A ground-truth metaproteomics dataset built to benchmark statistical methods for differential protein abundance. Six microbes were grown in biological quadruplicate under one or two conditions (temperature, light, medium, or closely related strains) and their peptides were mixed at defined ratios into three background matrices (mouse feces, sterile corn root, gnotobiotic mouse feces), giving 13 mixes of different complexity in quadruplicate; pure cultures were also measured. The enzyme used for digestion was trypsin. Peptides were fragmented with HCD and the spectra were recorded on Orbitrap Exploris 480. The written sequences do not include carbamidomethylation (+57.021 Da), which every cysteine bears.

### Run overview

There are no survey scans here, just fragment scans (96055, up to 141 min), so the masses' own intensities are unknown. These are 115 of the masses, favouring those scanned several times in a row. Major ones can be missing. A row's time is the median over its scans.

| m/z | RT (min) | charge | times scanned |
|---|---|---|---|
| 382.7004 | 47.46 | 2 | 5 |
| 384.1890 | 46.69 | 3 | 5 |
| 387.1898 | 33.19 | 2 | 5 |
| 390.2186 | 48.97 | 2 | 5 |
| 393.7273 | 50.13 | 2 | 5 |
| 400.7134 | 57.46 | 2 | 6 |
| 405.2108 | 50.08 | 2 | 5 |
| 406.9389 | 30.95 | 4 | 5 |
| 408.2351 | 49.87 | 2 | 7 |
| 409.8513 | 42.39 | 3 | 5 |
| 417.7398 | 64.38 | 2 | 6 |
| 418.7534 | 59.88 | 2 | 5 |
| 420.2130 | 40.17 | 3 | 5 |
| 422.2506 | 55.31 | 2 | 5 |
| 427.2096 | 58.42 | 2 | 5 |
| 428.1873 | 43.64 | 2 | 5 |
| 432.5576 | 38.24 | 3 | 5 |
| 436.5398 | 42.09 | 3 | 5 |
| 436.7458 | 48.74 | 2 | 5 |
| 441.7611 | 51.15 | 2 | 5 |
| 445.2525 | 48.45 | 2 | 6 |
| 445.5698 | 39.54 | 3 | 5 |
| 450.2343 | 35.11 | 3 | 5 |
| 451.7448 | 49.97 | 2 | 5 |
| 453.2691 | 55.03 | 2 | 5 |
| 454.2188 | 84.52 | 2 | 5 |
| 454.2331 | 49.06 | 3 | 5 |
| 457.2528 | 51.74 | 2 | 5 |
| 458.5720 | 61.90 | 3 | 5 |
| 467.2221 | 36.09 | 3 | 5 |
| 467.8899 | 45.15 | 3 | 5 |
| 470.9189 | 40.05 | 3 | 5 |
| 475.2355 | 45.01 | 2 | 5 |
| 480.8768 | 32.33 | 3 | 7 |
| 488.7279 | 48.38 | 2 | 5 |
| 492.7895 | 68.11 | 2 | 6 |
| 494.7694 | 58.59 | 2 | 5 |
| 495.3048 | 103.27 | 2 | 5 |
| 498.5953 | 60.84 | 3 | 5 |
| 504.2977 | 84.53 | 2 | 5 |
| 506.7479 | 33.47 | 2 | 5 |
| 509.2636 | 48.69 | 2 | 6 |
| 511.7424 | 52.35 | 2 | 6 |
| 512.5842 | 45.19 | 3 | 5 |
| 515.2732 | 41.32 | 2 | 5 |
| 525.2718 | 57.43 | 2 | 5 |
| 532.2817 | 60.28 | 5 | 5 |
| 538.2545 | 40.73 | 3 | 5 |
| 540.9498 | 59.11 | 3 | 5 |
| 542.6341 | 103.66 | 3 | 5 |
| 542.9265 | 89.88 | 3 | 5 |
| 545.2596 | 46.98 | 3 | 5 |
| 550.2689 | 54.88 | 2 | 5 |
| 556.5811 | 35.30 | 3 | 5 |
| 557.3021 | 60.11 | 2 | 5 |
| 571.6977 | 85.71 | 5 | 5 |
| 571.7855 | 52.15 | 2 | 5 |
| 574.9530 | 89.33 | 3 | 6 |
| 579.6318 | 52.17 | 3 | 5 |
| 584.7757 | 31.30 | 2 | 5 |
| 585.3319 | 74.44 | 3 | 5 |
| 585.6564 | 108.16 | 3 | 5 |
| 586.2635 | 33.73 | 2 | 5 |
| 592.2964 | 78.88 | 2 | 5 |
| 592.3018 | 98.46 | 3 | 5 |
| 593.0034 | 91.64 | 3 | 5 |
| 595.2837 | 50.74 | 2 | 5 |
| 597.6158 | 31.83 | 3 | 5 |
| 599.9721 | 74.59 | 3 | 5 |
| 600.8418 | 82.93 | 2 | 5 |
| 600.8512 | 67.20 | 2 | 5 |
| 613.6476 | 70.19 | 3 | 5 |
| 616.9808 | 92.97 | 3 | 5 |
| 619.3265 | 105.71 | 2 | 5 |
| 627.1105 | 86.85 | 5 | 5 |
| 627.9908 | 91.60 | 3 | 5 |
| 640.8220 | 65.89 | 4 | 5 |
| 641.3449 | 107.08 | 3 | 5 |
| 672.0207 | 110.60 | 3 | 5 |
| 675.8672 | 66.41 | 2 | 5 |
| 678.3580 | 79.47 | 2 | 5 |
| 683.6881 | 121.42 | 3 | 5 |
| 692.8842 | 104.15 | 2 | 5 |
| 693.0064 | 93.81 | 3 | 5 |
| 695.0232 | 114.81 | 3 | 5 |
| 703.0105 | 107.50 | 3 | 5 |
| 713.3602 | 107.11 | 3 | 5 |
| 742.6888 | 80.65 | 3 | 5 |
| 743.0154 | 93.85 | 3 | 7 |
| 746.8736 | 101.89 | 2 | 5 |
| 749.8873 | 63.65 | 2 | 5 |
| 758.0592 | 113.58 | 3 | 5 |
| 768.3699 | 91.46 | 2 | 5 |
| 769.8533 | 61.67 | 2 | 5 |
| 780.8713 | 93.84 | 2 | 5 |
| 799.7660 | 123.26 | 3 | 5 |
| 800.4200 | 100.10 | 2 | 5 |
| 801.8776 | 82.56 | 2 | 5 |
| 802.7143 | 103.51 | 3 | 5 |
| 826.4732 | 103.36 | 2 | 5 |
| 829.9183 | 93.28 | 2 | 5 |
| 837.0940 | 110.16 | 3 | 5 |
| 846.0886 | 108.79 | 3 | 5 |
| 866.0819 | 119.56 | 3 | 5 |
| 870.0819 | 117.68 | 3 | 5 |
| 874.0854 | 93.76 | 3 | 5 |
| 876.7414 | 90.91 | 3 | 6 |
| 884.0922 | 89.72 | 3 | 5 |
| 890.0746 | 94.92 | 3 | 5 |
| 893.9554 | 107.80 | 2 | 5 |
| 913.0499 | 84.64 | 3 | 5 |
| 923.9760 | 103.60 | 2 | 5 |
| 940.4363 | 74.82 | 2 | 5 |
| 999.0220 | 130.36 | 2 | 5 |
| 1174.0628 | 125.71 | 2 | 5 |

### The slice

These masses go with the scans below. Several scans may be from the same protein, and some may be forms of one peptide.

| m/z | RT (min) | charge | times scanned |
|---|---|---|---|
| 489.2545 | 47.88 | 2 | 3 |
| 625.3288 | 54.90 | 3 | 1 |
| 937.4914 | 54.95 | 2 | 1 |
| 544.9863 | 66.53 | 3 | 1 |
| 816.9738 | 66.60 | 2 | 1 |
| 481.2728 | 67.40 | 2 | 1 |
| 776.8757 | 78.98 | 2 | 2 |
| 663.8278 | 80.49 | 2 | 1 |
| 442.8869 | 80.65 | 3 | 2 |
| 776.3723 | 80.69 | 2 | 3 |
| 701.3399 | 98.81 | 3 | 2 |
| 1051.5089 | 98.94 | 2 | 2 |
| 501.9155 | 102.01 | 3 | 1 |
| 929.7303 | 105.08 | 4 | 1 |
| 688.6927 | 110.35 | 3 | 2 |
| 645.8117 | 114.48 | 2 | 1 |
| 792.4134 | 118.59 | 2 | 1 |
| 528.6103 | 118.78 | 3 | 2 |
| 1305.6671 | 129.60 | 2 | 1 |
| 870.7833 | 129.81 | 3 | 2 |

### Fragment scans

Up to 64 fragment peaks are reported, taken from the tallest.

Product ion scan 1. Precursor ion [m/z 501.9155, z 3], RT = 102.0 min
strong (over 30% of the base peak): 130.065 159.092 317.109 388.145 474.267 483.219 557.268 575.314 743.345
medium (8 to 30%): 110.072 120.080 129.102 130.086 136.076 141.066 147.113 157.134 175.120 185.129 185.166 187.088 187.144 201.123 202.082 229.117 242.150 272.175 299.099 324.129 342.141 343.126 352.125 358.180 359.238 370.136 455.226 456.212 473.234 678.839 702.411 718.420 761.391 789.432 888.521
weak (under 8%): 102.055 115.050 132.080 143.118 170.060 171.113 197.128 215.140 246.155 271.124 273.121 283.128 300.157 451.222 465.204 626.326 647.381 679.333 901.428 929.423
Candidate: GRLDDWWTDIAR [99%]
Assigned peaks: 159.092 = imm. W, 175.120 = y1, 246.155 = y2, 300.157 = internal-DIA, 359.238 = y3, 456.212 = b7-H2O++, 474.267 = y4, 557.268 = b5, 575.314 = y5, 743.345 = b6, 761.391 = y6, 901.428 = a7, 929.423 = b7

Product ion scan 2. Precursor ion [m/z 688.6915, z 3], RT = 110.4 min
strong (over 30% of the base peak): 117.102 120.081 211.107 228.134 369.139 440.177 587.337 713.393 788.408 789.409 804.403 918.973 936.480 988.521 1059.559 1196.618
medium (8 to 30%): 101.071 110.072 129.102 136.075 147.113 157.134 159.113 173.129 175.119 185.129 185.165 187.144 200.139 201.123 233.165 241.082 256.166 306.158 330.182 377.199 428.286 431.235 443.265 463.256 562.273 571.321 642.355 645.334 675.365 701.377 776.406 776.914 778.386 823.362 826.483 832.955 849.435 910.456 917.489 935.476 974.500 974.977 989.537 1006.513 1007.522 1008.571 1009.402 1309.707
Candidate: VQGDLNQIHAAIELMANAR [50%]; or VQGDINQIHAAIELMANAR [50%]
Assigned peaks (best match): 101.071 = imm. Q, 110.072 = imm. H, 175.119 = y1, 200.139 = a2, 211.107 = b2-NH3, 228.134 = b2, 256.166 = internal-AAI, 431.235 = y4, 562.273 = y5, 675.365 = y6, 776.406 = y14++, 776.914 = y14++ iso1, 804.403 = y7, 832.955 = y15++, 910.456 = y17-NH3++, 917.489 = y8, 918.973 = y17++, 936.480 = b18-H2O++, 988.521 = y9, 1059.559 = y10, 1196.618 = y11, 1309.707 = y12

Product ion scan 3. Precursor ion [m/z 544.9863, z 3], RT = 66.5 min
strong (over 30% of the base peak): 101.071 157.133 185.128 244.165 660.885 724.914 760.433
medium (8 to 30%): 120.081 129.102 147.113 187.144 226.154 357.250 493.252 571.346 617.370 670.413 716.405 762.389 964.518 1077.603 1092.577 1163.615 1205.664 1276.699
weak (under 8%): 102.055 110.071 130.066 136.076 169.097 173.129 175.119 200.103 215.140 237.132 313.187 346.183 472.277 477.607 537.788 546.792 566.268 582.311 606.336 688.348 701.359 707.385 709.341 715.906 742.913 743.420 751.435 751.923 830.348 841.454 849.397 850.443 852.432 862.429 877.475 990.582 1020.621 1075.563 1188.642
Candidate: IAQSGRPGPVVVDIPK [99%]
Assigned peaks: 101.071 = imm. Q, 129.102 = y1-H2O, 147.113 = y1, 157.133 = a2, 185.128 = b2, 200.103 = internal-AQ, 226.154 = y2-H2O, 244.165 = y2, 313.187 = b3, 357.250 = y3, 472.277 = y4, 571.346 = y5, 617.370 = y12++, 660.885 = y13++, 670.413 = y6, 715.906 = y14-H2O++, 716.405 = y14-NH3++, 724.914 = y14++, 751.435 = y15-H2O++, 751.923 = y15-NH3++, 760.433 = y15++, 1276.699 = b13

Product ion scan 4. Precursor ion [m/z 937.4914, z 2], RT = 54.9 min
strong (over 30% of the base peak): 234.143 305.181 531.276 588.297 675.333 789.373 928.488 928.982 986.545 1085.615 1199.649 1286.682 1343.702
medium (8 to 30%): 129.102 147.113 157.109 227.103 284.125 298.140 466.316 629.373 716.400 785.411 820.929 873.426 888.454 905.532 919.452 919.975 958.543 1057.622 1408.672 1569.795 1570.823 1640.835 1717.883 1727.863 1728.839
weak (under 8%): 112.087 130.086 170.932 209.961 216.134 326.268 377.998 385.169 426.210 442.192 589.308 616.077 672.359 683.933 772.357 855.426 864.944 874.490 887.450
Candidate: RPVIYSGGGVVNSGPEASK [99%]
Assigned peaks: 112.087 = imm. R-NH3, 129.102 = y1-H2O, 130.086 = y1-NH3, 147.113 = y1, 216.134 = y2-H2O, 227.103 = internal-PE, 234.143 = y2, 284.125 = internal-GPE, 298.140 = internal-PEA, 305.181 = y3, 385.169 = internal-PEAS, 466.316 = b4, 531.276 = y5, 588.297 = y6, 629.373 = b5, 672.359 = b14++, 675.333 = y7, 716.400 = b6, 772.357 = y8-NH3, 785.411 = b16++, 789.373 = y8, 820.929 = b17++, 855.426 = b18-H2O++, 888.454 = y9, 928.488 = prec-H2O++, 928.982 = prec-NH3++, 958.543 = a10, 986.545 = b10, 1085.615 = b11, 1199.649 = b12, 1286.682 = b13, 1343.702 = b14, 1408.672 = y15, 1569.795 = b16, 1640.835 = b17, 1717.883 = y18, 1727.863 = b18

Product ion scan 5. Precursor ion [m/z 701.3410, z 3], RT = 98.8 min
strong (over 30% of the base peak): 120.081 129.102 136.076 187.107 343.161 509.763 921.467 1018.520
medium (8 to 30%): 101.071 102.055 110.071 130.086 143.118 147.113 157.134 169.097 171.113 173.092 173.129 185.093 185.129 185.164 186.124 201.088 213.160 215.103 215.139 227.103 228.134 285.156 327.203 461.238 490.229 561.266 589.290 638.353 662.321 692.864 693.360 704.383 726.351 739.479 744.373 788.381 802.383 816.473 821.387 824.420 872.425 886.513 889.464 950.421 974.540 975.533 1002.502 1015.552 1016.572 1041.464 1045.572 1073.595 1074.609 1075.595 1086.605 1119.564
Candidate: DVQFATGTYTPPADYSIQK [99%]
Assigned peaks: 101.071 = imm. Q, 120.081 = imm. F, 129.102 = y1-H2O, 130.086 = y1-NH3, 136.076 = imm. Y, 147.113 = y1, 169.097 = internal-PA, 173.092 = internal-AT, 187.107 = a2, 215.103 = b2, 228.134 = internal-VQ, 343.161 = b3, 461.238 = y8++, 490.229 = b4, 509.763 = y9++, 561.266 = b5, 638.353 = y5, 662.321 = b6, 824.420 = y7, 921.467 = y8, 1018.520 = y9, 1119.564 = y10

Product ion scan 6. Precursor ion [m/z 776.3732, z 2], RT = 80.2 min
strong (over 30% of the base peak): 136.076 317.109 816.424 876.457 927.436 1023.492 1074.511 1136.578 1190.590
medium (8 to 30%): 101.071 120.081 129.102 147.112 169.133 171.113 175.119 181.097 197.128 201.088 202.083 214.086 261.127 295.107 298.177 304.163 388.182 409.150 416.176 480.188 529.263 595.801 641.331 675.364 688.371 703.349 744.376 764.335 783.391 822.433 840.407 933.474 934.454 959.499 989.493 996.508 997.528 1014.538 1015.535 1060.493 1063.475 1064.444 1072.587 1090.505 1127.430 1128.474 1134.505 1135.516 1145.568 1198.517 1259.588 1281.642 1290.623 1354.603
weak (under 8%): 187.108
Candidate: NSDVIM(ox)PQYALER [45%]; or SNDVIM(ox)PQYALER [40%]; or none of these [15%]
Assigned peaks (best match): 101.071 = imm. Q, 136.076 = imm. Y, 175.119 = y1, 202.083 = b2, 304.163 = y2, 317.109 = b3, 388.182 = a4, 416.176 = b4, 529.263 = b5, 744.376 = prec-CH4SO++, 876.457 = y7, 959.499 = y8-CH4SO, 1023.492 = y8, 1135.516 = b10, 1136.578 = y9

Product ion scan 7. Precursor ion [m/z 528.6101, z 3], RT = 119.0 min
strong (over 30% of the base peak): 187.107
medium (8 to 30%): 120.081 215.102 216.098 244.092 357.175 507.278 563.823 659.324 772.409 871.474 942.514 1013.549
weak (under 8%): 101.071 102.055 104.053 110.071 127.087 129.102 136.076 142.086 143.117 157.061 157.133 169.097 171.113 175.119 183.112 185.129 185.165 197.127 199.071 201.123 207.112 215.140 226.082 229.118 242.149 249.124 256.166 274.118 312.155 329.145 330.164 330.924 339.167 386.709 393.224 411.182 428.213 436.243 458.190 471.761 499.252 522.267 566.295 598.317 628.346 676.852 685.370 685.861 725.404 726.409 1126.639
Candidate: DVNELAAVIHEAFR [99%]
Assigned peaks: 102.055 = imm. E, 110.071 = imm. H, 120.081 = imm. F, 143.117 = internal-AV-CO, 157.133 = internal-LA-CO, 171.113 = internal-AV, 175.119 = y1, 185.129 = internal-LA, 187.107 = a2, 215.102 = b2, 216.098 = internal-NE-CO, 226.082 = internal-NE-H2O, 242.149 = internal-AAV, 244.092 = internal-NE, 256.166 = internal-LAA, 329.145 = b3, 330.164 = y5++, 339.167 = internal-NEL-H2O, 357.175 = internal-NEL, 386.709 = y6++, 393.224 = y3, 428.213 = internal-NELA, 436.243 = y7++, 458.190 = b4, 471.761 = y8++, 507.278 = y9++, 522.267 = y4, 563.823 = y10++, 628.346 = y11++, 659.324 = y5, 676.852 = y12-NH3++, 685.370 = y12++, 772.409 = y6, 871.474 = y7, 942.514 = y8, 1013.549 = y9, 1126.639 = y10

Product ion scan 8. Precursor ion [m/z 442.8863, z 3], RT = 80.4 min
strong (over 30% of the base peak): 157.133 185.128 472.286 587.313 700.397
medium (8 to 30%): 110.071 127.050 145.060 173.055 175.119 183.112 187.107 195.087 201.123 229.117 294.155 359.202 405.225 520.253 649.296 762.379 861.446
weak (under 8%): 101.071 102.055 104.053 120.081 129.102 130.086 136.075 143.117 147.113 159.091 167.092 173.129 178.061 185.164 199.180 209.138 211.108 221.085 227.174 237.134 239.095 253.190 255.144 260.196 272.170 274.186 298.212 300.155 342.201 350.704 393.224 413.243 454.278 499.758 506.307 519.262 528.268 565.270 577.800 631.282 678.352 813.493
Candidate: GDVGHVLEDMVR [99%]
Assigned peaks: 102.055 = imm. E, 104.053 = imm. M, 110.071 = imm. H, 145.060 = a2, 173.055 = b2, 175.119 = y1, 274.186 = y2, 294.155 = internal-VGH, 342.201 = internal-VLE, 393.224 = internal-VGHV, 405.225 = y3, 499.758 = y8++, 519.262 = y9-H2O++, 520.253 = y4, 528.268 = y9++, 565.270 = b6, 577.800 = y10++, 631.282 = y5-H2O, 649.296 = y5, 678.352 = b7, 762.379 = y6, 861.446 = y7
Probably mixed in: ALLDLSPR (2+, m/z 442.76): 185.128 = b2, 272.170 = y2, 298.212 = b3, 359.202 = y3, 472.286 = y4, 587.313 = y5, 700.397 = y6

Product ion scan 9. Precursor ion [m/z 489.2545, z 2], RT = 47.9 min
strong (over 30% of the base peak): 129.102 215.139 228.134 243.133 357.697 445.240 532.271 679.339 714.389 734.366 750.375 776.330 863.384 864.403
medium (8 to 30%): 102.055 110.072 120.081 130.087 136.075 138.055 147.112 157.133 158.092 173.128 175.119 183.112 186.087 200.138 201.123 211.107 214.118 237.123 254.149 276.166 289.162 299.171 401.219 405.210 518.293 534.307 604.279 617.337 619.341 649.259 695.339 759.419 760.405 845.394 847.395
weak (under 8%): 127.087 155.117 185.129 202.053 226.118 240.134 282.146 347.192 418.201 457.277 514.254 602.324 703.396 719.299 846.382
Candidate: LNAFSPNSK [99%]
Assigned peaks: 120.081 = imm. F, 129.102 = y1-H2O, 130.087 = y1-NH3, 147.112 = y1, 200.138 = a2, 211.107 = b2-NH3, 214.118 = y4-H2O++, 228.134 = b2, 282.146 = b3-NH3, 299.171 = b3, 445.240 = y4, 532.271 = y5, 679.339 = y6, 750.375 = y7, 847.395 = y8-NH3
Probably mixed in: IEDTLETR (2+, m/z 488.75): 175.119 = y1, 243.133 = b2, 276.166 = y2, 405.210 = y3, 518.293 = y4, 619.341 = y5, 734.366 = y6

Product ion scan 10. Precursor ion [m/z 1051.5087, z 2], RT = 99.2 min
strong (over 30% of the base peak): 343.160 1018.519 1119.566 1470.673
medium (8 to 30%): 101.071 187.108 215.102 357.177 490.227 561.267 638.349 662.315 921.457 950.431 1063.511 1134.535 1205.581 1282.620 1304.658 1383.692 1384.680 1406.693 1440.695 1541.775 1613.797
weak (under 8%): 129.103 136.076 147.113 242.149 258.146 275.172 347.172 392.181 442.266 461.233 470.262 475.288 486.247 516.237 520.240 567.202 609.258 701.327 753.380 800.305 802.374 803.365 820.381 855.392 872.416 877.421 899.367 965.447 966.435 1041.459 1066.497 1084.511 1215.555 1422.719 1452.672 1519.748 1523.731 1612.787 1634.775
The same neutral mass as scan 5, in a different charge state and at about the same time. The peaks in common include scan 5's b4, b5, b6, y1, y5, y8, y9 and y10.
Candidate: DVQFATGTYTPPADYSIQK [99%]
Assigned peaks: 101.071 = imm. Q, 129.103 = y1-H2O, 136.076 = imm. Y, 147.113 = y1, 187.108 = a2, 215.102 = b2, 242.149 = internal-IQ, 258.146 = y2-NH3, 275.172 = y2, 343.160 = b3, 347.172 = internal-QFA, 475.288 = y4, 490.227 = b4, 561.267 = b5, 638.349 = y5, 662.315 = b6, 701.327 = b7-H2O, 753.380 = y6, 802.374 = b8-H2O, 803.365 = b8-NH3, 820.381 = b8, 921.457 = y8, 965.447 = b9-H2O, 966.435 = b9-NH3, 1018.519 = y9, 1066.497 = b10-H2O, 1084.511 = b10, 1119.566 = y10, 1282.620 = y11, 1383.692 = y12, 1440.695 = y13, 1523.731 = y14-H2O, 1541.775 = y14, 1612.787 = y15, 1613.797 = y15 iso1

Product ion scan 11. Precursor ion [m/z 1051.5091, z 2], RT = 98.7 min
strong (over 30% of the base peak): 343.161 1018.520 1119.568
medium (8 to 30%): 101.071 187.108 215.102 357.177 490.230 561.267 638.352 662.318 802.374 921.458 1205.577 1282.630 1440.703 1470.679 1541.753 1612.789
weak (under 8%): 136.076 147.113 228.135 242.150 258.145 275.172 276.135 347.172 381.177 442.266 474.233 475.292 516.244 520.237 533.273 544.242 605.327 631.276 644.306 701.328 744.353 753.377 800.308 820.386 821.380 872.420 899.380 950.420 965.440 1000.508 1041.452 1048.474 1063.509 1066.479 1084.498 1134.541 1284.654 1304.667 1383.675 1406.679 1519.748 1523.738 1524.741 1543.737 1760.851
The same precursor as scan 10 and at about the same time. Recurring here: that scan's y8, y9, y10, y11, y12, y13, y14 and y15.
Candidate: DVQFATGTYTPPADYSIQK [99%]
Assigned peaks: 101.071 = imm. Q, 136.076 = imm. Y, 147.113 = y1, 187.108 = a2, 215.102 = b2, 228.135 = internal-VQ, 242.150 = internal-IQ, 258.145 = y2-NH3, 275.172 = y2, 276.135 = internal-QF, 343.161 = b3, 347.172 = internal-QFA, 381.177 = internal-PPAD, 475.292 = y4, 490.230 = b4, 533.273 = a5, 544.242 = b5-NH3, 561.267 = b5, 631.276 = internal-PPADYS, 638.352 = y5, 644.306 = b6-H2O, 662.318 = b6, 701.328 = b7-H2O, 753.377 = y6, 802.374 = b8-H2O, 820.386 = b8, 921.458 = y8, 965.440 = b9-H2O, 1000.508 = y9-H2O, 1018.520 = y9, 1066.479 = b10-H2O, 1084.498 = b10, 1119.568 = y10, 1282.630 = y11, 1383.675 = y12, 1440.703 = y13, 1523.738 = y14-H2O, 1524.741 = y14-NH3, 1541.753 = y14, 1612.789 = y15

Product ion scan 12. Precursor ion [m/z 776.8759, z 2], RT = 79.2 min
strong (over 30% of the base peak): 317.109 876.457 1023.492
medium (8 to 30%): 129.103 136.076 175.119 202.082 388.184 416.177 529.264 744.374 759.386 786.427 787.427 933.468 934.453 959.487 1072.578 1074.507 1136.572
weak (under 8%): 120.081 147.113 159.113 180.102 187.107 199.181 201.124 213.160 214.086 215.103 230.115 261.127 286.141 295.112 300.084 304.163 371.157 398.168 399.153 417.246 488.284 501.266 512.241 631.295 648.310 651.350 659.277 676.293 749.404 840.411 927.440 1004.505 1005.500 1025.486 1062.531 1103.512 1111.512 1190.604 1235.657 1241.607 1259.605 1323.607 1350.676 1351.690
Candidate: SNDVIM(ox)PQYALER with an M+1 precursor [85%]; or NSDVIM(ox)PQYALER with an M+1 precursor [15%]
Assigned peaks (best match): 136.076 = imm. Y, 175.119 = y1, 187.107 = internal-DV-CO, 202.082 = b2, 213.160 = internal-VI, 215.103 = internal-DV, 261.127 = internal-IM(ox), 300.084 = b3-NH3, 304.163 = y2, 317.109 = b3, 388.184 = a4, 398.168 = b4-H2O, 399.153 = b4-NH3, 416.177 = b4, 417.246 = y3, 488.284 = y4, 501.266 = a5, 512.241 = y8++, 529.264 = b5, 651.350 = y5, 659.277 = b6-NH3, 676.293 = b6, 744.374 = prec-CH4SO++, 876.457 = y7, 1005.500 = y8-H2O, 1023.492 = y8, 1072.578 = y9-CH4SO, 1136.572 = y9, 1235.657 = y10, 1350.676 = y11, 1351.690 = y11 iso1

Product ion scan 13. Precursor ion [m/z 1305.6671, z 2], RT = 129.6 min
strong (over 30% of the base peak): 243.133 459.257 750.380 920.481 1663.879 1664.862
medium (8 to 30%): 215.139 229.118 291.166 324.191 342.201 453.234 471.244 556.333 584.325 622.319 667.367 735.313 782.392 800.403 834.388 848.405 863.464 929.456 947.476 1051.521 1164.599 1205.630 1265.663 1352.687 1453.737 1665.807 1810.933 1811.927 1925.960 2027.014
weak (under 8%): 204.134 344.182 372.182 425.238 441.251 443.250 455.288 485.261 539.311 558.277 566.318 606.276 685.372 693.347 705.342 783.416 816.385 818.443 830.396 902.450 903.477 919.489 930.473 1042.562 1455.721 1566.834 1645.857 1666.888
Candidate: ELVELTDFPITSTLMGLGAYPASGK [99%]
Assigned peaks: 204.134 = y2, 215.139 = a2, 229.118 = internal-VE, 243.133 = b2, 291.166 = y3, 324.191 = b3-H2O, 342.201 = b3, 344.182 = internal-ELT, 441.251 = y5-H2O, 443.250 = a4, 453.234 = b4-H2O, 455.288 = internal-LVEL, 459.257 = y5, 471.244 = b4, 556.333 = a5, 566.318 = b5-H2O, 584.325 = b5, 622.319 = y6, 667.367 = b6-H2O, 685.372 = b6, 693.347 = y7, 750.380 = y8, 782.392 = b7-H2O, 800.403 = b7, 863.464 = y9, 920.481 = y10, 929.456 = b8-H2O, 947.476 = b8, 1051.521 = y11, 1164.599 = y12, 1265.663 = y13, 1352.687 = y14, 1453.737 = y15, 1566.834 = y16, 1645.857 = y17-H2O, 1663.879 = y17, 1810.933 = y18, 1811.927 = y18 iso1, 1925.960 = y19, 2027.014 = y20

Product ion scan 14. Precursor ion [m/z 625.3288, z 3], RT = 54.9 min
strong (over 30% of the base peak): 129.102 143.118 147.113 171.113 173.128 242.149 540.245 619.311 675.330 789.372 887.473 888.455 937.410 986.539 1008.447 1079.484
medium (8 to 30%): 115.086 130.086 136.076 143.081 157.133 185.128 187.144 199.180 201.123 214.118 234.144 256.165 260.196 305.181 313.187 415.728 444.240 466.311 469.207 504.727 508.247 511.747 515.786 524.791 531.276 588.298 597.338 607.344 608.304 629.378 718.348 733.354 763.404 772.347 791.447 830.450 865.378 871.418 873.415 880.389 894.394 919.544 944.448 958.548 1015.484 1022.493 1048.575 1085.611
Same neutral mass as scan 4, at another charge and at about the same time. Shared peaks include that scan's b11, y1, y2, y3, y5, y6, y7 and y8.
Candidate: RPVIYSGGGVVNSGPEASK [99%]
Assigned peaks: 129.102 = y1-H2O, 130.086 = y1-NH3, 136.076 = imm. Y, 147.113 = y1, 214.118 = internal-GGV, 234.144 = y2, 256.165 = internal-GVV, 305.181 = y3, 415.728 = b8++, 444.240 = b9++, 466.311 = b4, 531.276 = y5, 588.298 = y6, 629.378 = b5, 675.330 = y7, 772.347 = y8-NH3, 789.372 = y8, 830.450 = b8, 871.418 = y9-NH3, 887.473 = b9, 958.548 = a10, 986.539 = b10, 1085.611 = b11
Probably mixed in: AVAAGM(ox)NPM(ox)DLK (2+, m/z 625.30): 171.113 = b2, 242.149 = b3, 260.196 = y2, 313.187 = b4, 619.311 = y5, 733.354 = y6, 880.389 = y7, 937.410 = y8, 1008.447 = y9, 1079.484 = y10

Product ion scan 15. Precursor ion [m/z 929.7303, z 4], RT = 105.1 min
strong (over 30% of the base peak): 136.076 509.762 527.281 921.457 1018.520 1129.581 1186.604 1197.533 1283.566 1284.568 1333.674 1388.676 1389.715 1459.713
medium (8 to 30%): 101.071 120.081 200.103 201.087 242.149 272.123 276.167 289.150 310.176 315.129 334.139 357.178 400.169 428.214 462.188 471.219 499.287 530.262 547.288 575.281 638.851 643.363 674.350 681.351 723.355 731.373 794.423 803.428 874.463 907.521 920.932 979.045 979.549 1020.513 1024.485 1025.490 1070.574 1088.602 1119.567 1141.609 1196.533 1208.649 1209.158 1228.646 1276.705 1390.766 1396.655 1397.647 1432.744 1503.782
Relative to scan 11, this peptide measures about 1613.89 Da heavier. Recurring here: that scan's y8, y9 and y10.
Candidate: IAQSGRPGPVVVDIPKDVQFATGTYTPPADYSIQK [60%]; or none of these [40%]
Assigned peaks: 101.071 = imm. Q, 120.081 = imm. F, 136.076 = imm. Y, 509.762 = y9++, 638.851 = b13++, 921.457 = y8, 979.045 = b19++, 979.549 = b19++ iso1, 1018.520 = y9, 1119.567 = y10, 1208.649 = b24-H2O++, 1209.158 = b24-NH3++, 1276.705 = b13, 1389.715 = b27-NH3++, 1503.782 = y28++
Probably mixed in: ADGLAVFGPSAAAAQLEGSK (2+, m/z 930.48): 357.178 = b4, 428.214 = b5, 527.281 = b6, 674.350 = b7, 731.373 = b8, 803.428 = y8, 874.463 = y9, 1129.581 = y12, 1186.604 = y13, 1333.674 = y14, 1432.744 = y15

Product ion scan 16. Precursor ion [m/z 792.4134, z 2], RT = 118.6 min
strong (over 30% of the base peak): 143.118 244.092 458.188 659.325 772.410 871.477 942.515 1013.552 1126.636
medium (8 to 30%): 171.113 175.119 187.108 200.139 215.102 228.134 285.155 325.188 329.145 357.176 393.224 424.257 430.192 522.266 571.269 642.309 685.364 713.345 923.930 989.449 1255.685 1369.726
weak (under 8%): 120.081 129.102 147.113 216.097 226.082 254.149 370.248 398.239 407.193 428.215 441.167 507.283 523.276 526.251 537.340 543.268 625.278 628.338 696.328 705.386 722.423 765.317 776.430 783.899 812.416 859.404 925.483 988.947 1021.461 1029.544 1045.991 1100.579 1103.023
The same neutral mass as scan 7, in a different charge state and at about the same time. Recurring here: that scan's y6, y7, y8, y9, y9++, y10, y11++ and y12++.
Candidate: DVNELAAVIHEAFR [99%]
Assigned peaks: 120.081 = imm. F, 143.118 = internal-AV-CO, 171.113 = internal-AV, 175.119 = y1, 187.108 = a2, 215.102 = b2, 216.097 = internal-NE-CO, 226.082 = internal-NE-H2O, 244.092 = internal-NE, 329.145 = b3, 357.176 = internal-NEL, 393.224 = y3, 428.215 = internal-NELA, 430.192 = a4, 458.188 = b4, 507.283 = y9++, 522.266 = y4, 571.269 = b5, 625.278 = b6-NH3, 628.338 = y11++, 642.309 = b6, 659.325 = y5, 685.364 = y12++, 713.345 = b7, 772.410 = y6, 783.899 = prec-NH3++, 812.416 = b8, 871.477 = y7, 942.515 = y8, 1013.552 = y9, 1126.636 = y10, 1255.685 = y11, 1369.726 = y12

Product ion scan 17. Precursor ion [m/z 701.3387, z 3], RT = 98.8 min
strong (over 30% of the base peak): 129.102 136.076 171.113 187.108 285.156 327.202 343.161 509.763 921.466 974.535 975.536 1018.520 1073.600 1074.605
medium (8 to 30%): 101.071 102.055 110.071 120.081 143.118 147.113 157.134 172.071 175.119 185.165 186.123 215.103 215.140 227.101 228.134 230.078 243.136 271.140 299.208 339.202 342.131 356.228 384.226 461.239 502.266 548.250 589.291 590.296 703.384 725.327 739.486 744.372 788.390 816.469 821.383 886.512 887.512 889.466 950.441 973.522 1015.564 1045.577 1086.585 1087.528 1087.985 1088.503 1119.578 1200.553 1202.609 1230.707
The same precursor as scan 5 and at about the same time. The peaks in common include that scan's b2, b3, y1, y8, y8++, y9 and y9++.
Candidate: DVQFATGTYTPPADYSIQK [90%]
Assigned peaks: 101.071 = imm. Q, 120.081 = imm. F, 129.102 = y1-H2O, 136.076 = imm. Y, 147.113 = y1, 187.108 = a2, 215.103 = b2, 343.161 = b3, 461.239 = y8++, 509.763 = y9++, 921.466 = y8, 1018.520 = y9
Probably mixed in: AVGVVSALLSPETR (2+, m/z 699.90): 171.113 = b2, 175.119 = y1, 228.134 = b3, 327.202 = b4, 502.266 = y4, 589.291 = y5

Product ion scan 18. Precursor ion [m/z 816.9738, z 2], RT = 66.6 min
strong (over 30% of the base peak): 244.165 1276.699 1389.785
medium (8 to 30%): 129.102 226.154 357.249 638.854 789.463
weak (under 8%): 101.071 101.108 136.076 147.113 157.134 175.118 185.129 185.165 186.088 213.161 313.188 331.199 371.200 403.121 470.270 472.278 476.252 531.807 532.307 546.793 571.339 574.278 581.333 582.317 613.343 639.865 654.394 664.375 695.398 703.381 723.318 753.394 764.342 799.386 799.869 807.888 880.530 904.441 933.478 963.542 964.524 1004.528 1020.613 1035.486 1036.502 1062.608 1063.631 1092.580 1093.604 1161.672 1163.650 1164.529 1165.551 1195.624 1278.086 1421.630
The same neutral mass as scan 3, at another charge and at about the same time. The peaks in common include that scan's b2, b3, b13, y1, y2, y3, y4 and y5.
Candidate: IAQSGRPGPVVVDIPK [99%]
Assigned peaks: 101.071 = imm. Q, 101.108 = imm. K, 129.102 = y1-H2O, 147.113 = y1, 157.134 = a2, 185.129 = b2, 226.154 = y2-H2O, 244.165 = y2, 313.188 = b3, 357.249 = y3, 472.278 = y4, 531.807 = b11++, 532.307 = b11++ iso1, 571.339 = y5, 581.333 = b12++, 613.343 = b6, 638.854 = b13++, 695.398 = b14++, 963.542 = b10, 1020.613 = y10, 1062.608 = b11, 1161.672 = b12, 1276.699 = b13, 1389.785 = b14

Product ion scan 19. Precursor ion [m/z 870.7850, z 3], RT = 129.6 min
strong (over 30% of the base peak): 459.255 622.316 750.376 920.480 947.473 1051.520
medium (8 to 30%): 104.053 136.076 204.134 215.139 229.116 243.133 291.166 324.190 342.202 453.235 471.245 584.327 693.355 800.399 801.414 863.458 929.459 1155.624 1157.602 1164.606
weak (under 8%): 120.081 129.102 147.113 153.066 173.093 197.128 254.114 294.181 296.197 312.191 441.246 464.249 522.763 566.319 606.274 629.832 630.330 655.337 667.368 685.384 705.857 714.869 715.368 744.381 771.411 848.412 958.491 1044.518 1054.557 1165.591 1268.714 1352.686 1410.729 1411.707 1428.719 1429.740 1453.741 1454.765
The same neutral mass as scan 13, at another charge and at about the same time. Recurring here: that scan's y7, y8, y9, y10, y11, y12, y14 and y15.
Candidate: ELVELTDFPITSTLMGLGAYPASGK [99%]
Assigned peaks: 104.053 = imm. M, 120.081 = imm. F, 129.102 = y1-H2O, 136.076 = imm. Y, 147.113 = y1, 173.093 = y4-NH3++, 204.134 = y2, 215.139 = a2, 229.116 = internal-VE, 243.133 = b2, 291.166 = y3, 294.181 = internal-PIT-H2O, 312.191 = internal-PIT, 324.190 = b3-H2O, 342.202 = b3, 441.246 = y5-H2O, 453.235 = b4-H2O, 459.255 = y5, 471.245 = b4, 566.319 = b5-H2O, 584.327 = b5, 622.316 = y6, 667.368 = b6-H2O, 693.355 = y7, 750.376 = y8, 800.399 = b7, 863.458 = y9, 920.480 = y10, 929.459 = b8-H2O, 947.473 = b8, 1044.518 = b9, 1051.520 = y11, 1157.602 = b10, 1164.606 = y12, 1352.686 = y14, 1428.719 = b13-H2O, 1453.741 = y15

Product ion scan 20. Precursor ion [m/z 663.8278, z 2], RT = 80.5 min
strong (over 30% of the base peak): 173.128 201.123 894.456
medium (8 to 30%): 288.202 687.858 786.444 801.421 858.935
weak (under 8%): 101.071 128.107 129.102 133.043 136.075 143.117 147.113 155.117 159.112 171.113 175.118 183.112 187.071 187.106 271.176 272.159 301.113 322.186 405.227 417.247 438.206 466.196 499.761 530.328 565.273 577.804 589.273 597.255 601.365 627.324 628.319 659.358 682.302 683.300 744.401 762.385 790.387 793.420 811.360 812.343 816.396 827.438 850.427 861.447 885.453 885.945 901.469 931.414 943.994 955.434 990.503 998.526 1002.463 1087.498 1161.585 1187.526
Same neutral mass as scan 8, in a different charge state and at about the same time. The peaks in common include that scan's b6, y1, y3, y6, y7, y8++ and y10++.
Candidate: GDVGHVLEDMVR [90%]
Assigned peaks: 175.118 = y1, 405.227 = y3, 466.196 = b5, 499.761 = y8++, 565.273 = b6, 577.804 = y10++, 762.385 = y6, 861.447 = y7, 998.526 = y8
Probably mixed in: TVADNLGRYPDGQAIELR (3+, m/z 663.34): 201.123 = b2, 272.159 = b3, 288.202 = y2, 417.247 = y3, 530.328 = y4, 601.365 = y5, 786.444 = y7, 827.438 = b8, 901.469 = y8, 990.503 = b9, 1161.585 = y10

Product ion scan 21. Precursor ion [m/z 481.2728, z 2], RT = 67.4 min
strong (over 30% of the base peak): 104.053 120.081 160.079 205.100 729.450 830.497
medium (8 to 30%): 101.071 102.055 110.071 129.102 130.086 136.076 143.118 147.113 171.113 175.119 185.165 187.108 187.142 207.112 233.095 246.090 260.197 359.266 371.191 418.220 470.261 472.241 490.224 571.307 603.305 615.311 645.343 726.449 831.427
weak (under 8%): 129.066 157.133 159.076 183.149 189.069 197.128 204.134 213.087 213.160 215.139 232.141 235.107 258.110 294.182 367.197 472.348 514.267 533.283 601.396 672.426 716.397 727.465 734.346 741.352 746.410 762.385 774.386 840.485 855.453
Candidate: MTGAEIVLK [99%]
Assigned peaks: 102.055 = imm. E, 104.053 = imm. M, 129.102 = y1-H2O, 130.086 = y1-NH3, 147.113 = y1, 205.100 = a2, 233.095 = b2, 258.110 = internal-GAE, 260.197 = y2, 359.266 = y3, 371.191 = internal-GAEI, 472.348 = y4, 601.396 = y5, 672.426 = y6, 729.450 = y7, 830.497 = y8

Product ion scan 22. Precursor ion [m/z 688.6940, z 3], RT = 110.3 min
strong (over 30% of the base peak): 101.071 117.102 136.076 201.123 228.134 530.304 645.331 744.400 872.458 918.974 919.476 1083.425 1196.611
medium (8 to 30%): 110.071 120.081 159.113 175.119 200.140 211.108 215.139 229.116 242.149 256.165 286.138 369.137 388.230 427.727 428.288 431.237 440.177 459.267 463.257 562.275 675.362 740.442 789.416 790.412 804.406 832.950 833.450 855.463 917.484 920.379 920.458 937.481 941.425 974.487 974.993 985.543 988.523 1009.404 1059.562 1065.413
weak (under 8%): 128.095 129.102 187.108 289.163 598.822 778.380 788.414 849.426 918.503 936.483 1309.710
Candidate: VQGDLNQIHAAIELMANAR [50%]; or VQGDINQIHAAIELMANAR [50%]
Assigned peaks (best match): 101.071 = imm. Q, 110.071 = imm. H, 175.119 = y1, 200.140 = a2, 211.108 = b2-NH3, 228.134 = b2, 256.165 = internal-AAI, 286.138 = internal-GDL, 431.237 = y4, 562.275 = y5, 598.822 = y11++, 675.362 = y6, 804.406 = y7, 832.950 = y15++, 833.450 = y15++ iso1, 917.484 = y8, 918.974 = y17++, 919.476 = y17++ iso1, 936.483 = b18-H2O++, 974.487 = y18-NH3++, 974.993 = y18-NH3++ iso1, 988.523 = y9, 1059.562 = y10, 1196.611 = y11, 1309.710 = y12

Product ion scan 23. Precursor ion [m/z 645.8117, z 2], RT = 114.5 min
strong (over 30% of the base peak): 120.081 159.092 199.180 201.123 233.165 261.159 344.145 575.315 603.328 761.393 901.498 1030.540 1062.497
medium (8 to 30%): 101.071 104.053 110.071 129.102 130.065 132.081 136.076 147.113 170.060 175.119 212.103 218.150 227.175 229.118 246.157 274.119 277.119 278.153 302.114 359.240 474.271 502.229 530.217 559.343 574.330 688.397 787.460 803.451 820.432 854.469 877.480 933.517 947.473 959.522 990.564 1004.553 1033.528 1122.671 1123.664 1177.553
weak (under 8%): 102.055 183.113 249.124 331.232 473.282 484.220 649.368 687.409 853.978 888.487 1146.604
Relative to scan 1, this peptide measures about 213.12 Da lighter. The peaks in common include that scan's y1, y2, y3, y4, y5 and y6. Moved by the same mass: that scan's b5 to 344.145 (b3 here).
Candidate: LDDWWTDIAR [99%]
Assigned peaks: 159.092 = imm. W, 175.119 = y1, 201.123 = a2, 229.118 = b2, 246.157 = y2, 344.145 = b3, 359.240 = y3, 474.271 = y4, 575.315 = y5, 761.393 = y6, 947.473 = y7, 1062.497 = y8

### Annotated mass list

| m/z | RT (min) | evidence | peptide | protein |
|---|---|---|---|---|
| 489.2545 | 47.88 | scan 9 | LNAFSPNSK | ilvI |
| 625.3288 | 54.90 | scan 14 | RPVIYSGGGVVNSGPEASK | ilvI |
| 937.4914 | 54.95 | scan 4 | RPVIYSGGGVVNSGPEASK | ilvI |
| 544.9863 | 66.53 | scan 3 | IAQSGRPGPVVVDIPK | ilvI |
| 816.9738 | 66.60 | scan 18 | IAQSGRPGPVVVDIPK | ilvI |
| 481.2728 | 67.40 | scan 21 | MTGAEIVLK | ilvI |
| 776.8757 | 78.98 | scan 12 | SNDVIM(ox)PQYALER with an M+1 precursor | ilvI |
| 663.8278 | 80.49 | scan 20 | GDVGHVLEDMVR | ilvI |
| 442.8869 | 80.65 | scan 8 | GDVGHVLEDMVR | ilvI |
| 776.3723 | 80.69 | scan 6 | NSDVIM(ox)PQYALER (only a guess) | - |
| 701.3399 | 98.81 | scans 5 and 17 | DVQFATGTYTPPADYSIQK | ilvI |
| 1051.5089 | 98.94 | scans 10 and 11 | DVQFATGTYTPPADYSIQK | ilvI |
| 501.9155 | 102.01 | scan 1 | GRLDDWWTDIAR | ilvI |
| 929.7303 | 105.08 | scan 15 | IAQSGRPGPVVVDIPKDVQFATGTYTPPADYSIQK (uncertain) | ilvI, if the peptide is right |
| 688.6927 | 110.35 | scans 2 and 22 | VQGDLNQIHAAIELMANAR (I or L uncertain) | ilvI |
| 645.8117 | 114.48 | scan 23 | LDDWWTDIAR | ilvI |
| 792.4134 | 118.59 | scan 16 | DVNELAAVIHEAFR | ilvI |
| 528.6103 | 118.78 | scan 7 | DVNELAAVIHEAFR | ilvI |
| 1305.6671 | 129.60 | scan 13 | ELVELTDFPITSTLMGLGAYPASGK | ilvI |
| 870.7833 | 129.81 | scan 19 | ELVELTDFPITSTLMGLGAYPASGK | ilvI |

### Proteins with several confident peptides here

- Scans 1, 2, 3, 4, 5, 7, 8, 9, 10, 11, 12, 13, 14, 16, 17, 18, 19, 20, 21, 22 and 23: 12 peptides of Acetolactate synthase (ilvI, Q1ME94, Rhizobium johnstonii). These scans cover residues 12-20, 142-190, 196-233, 237-261, 300-308, 331-342, 354-365 and 377-389 of its 596 residues. Scan 15 may belong here too.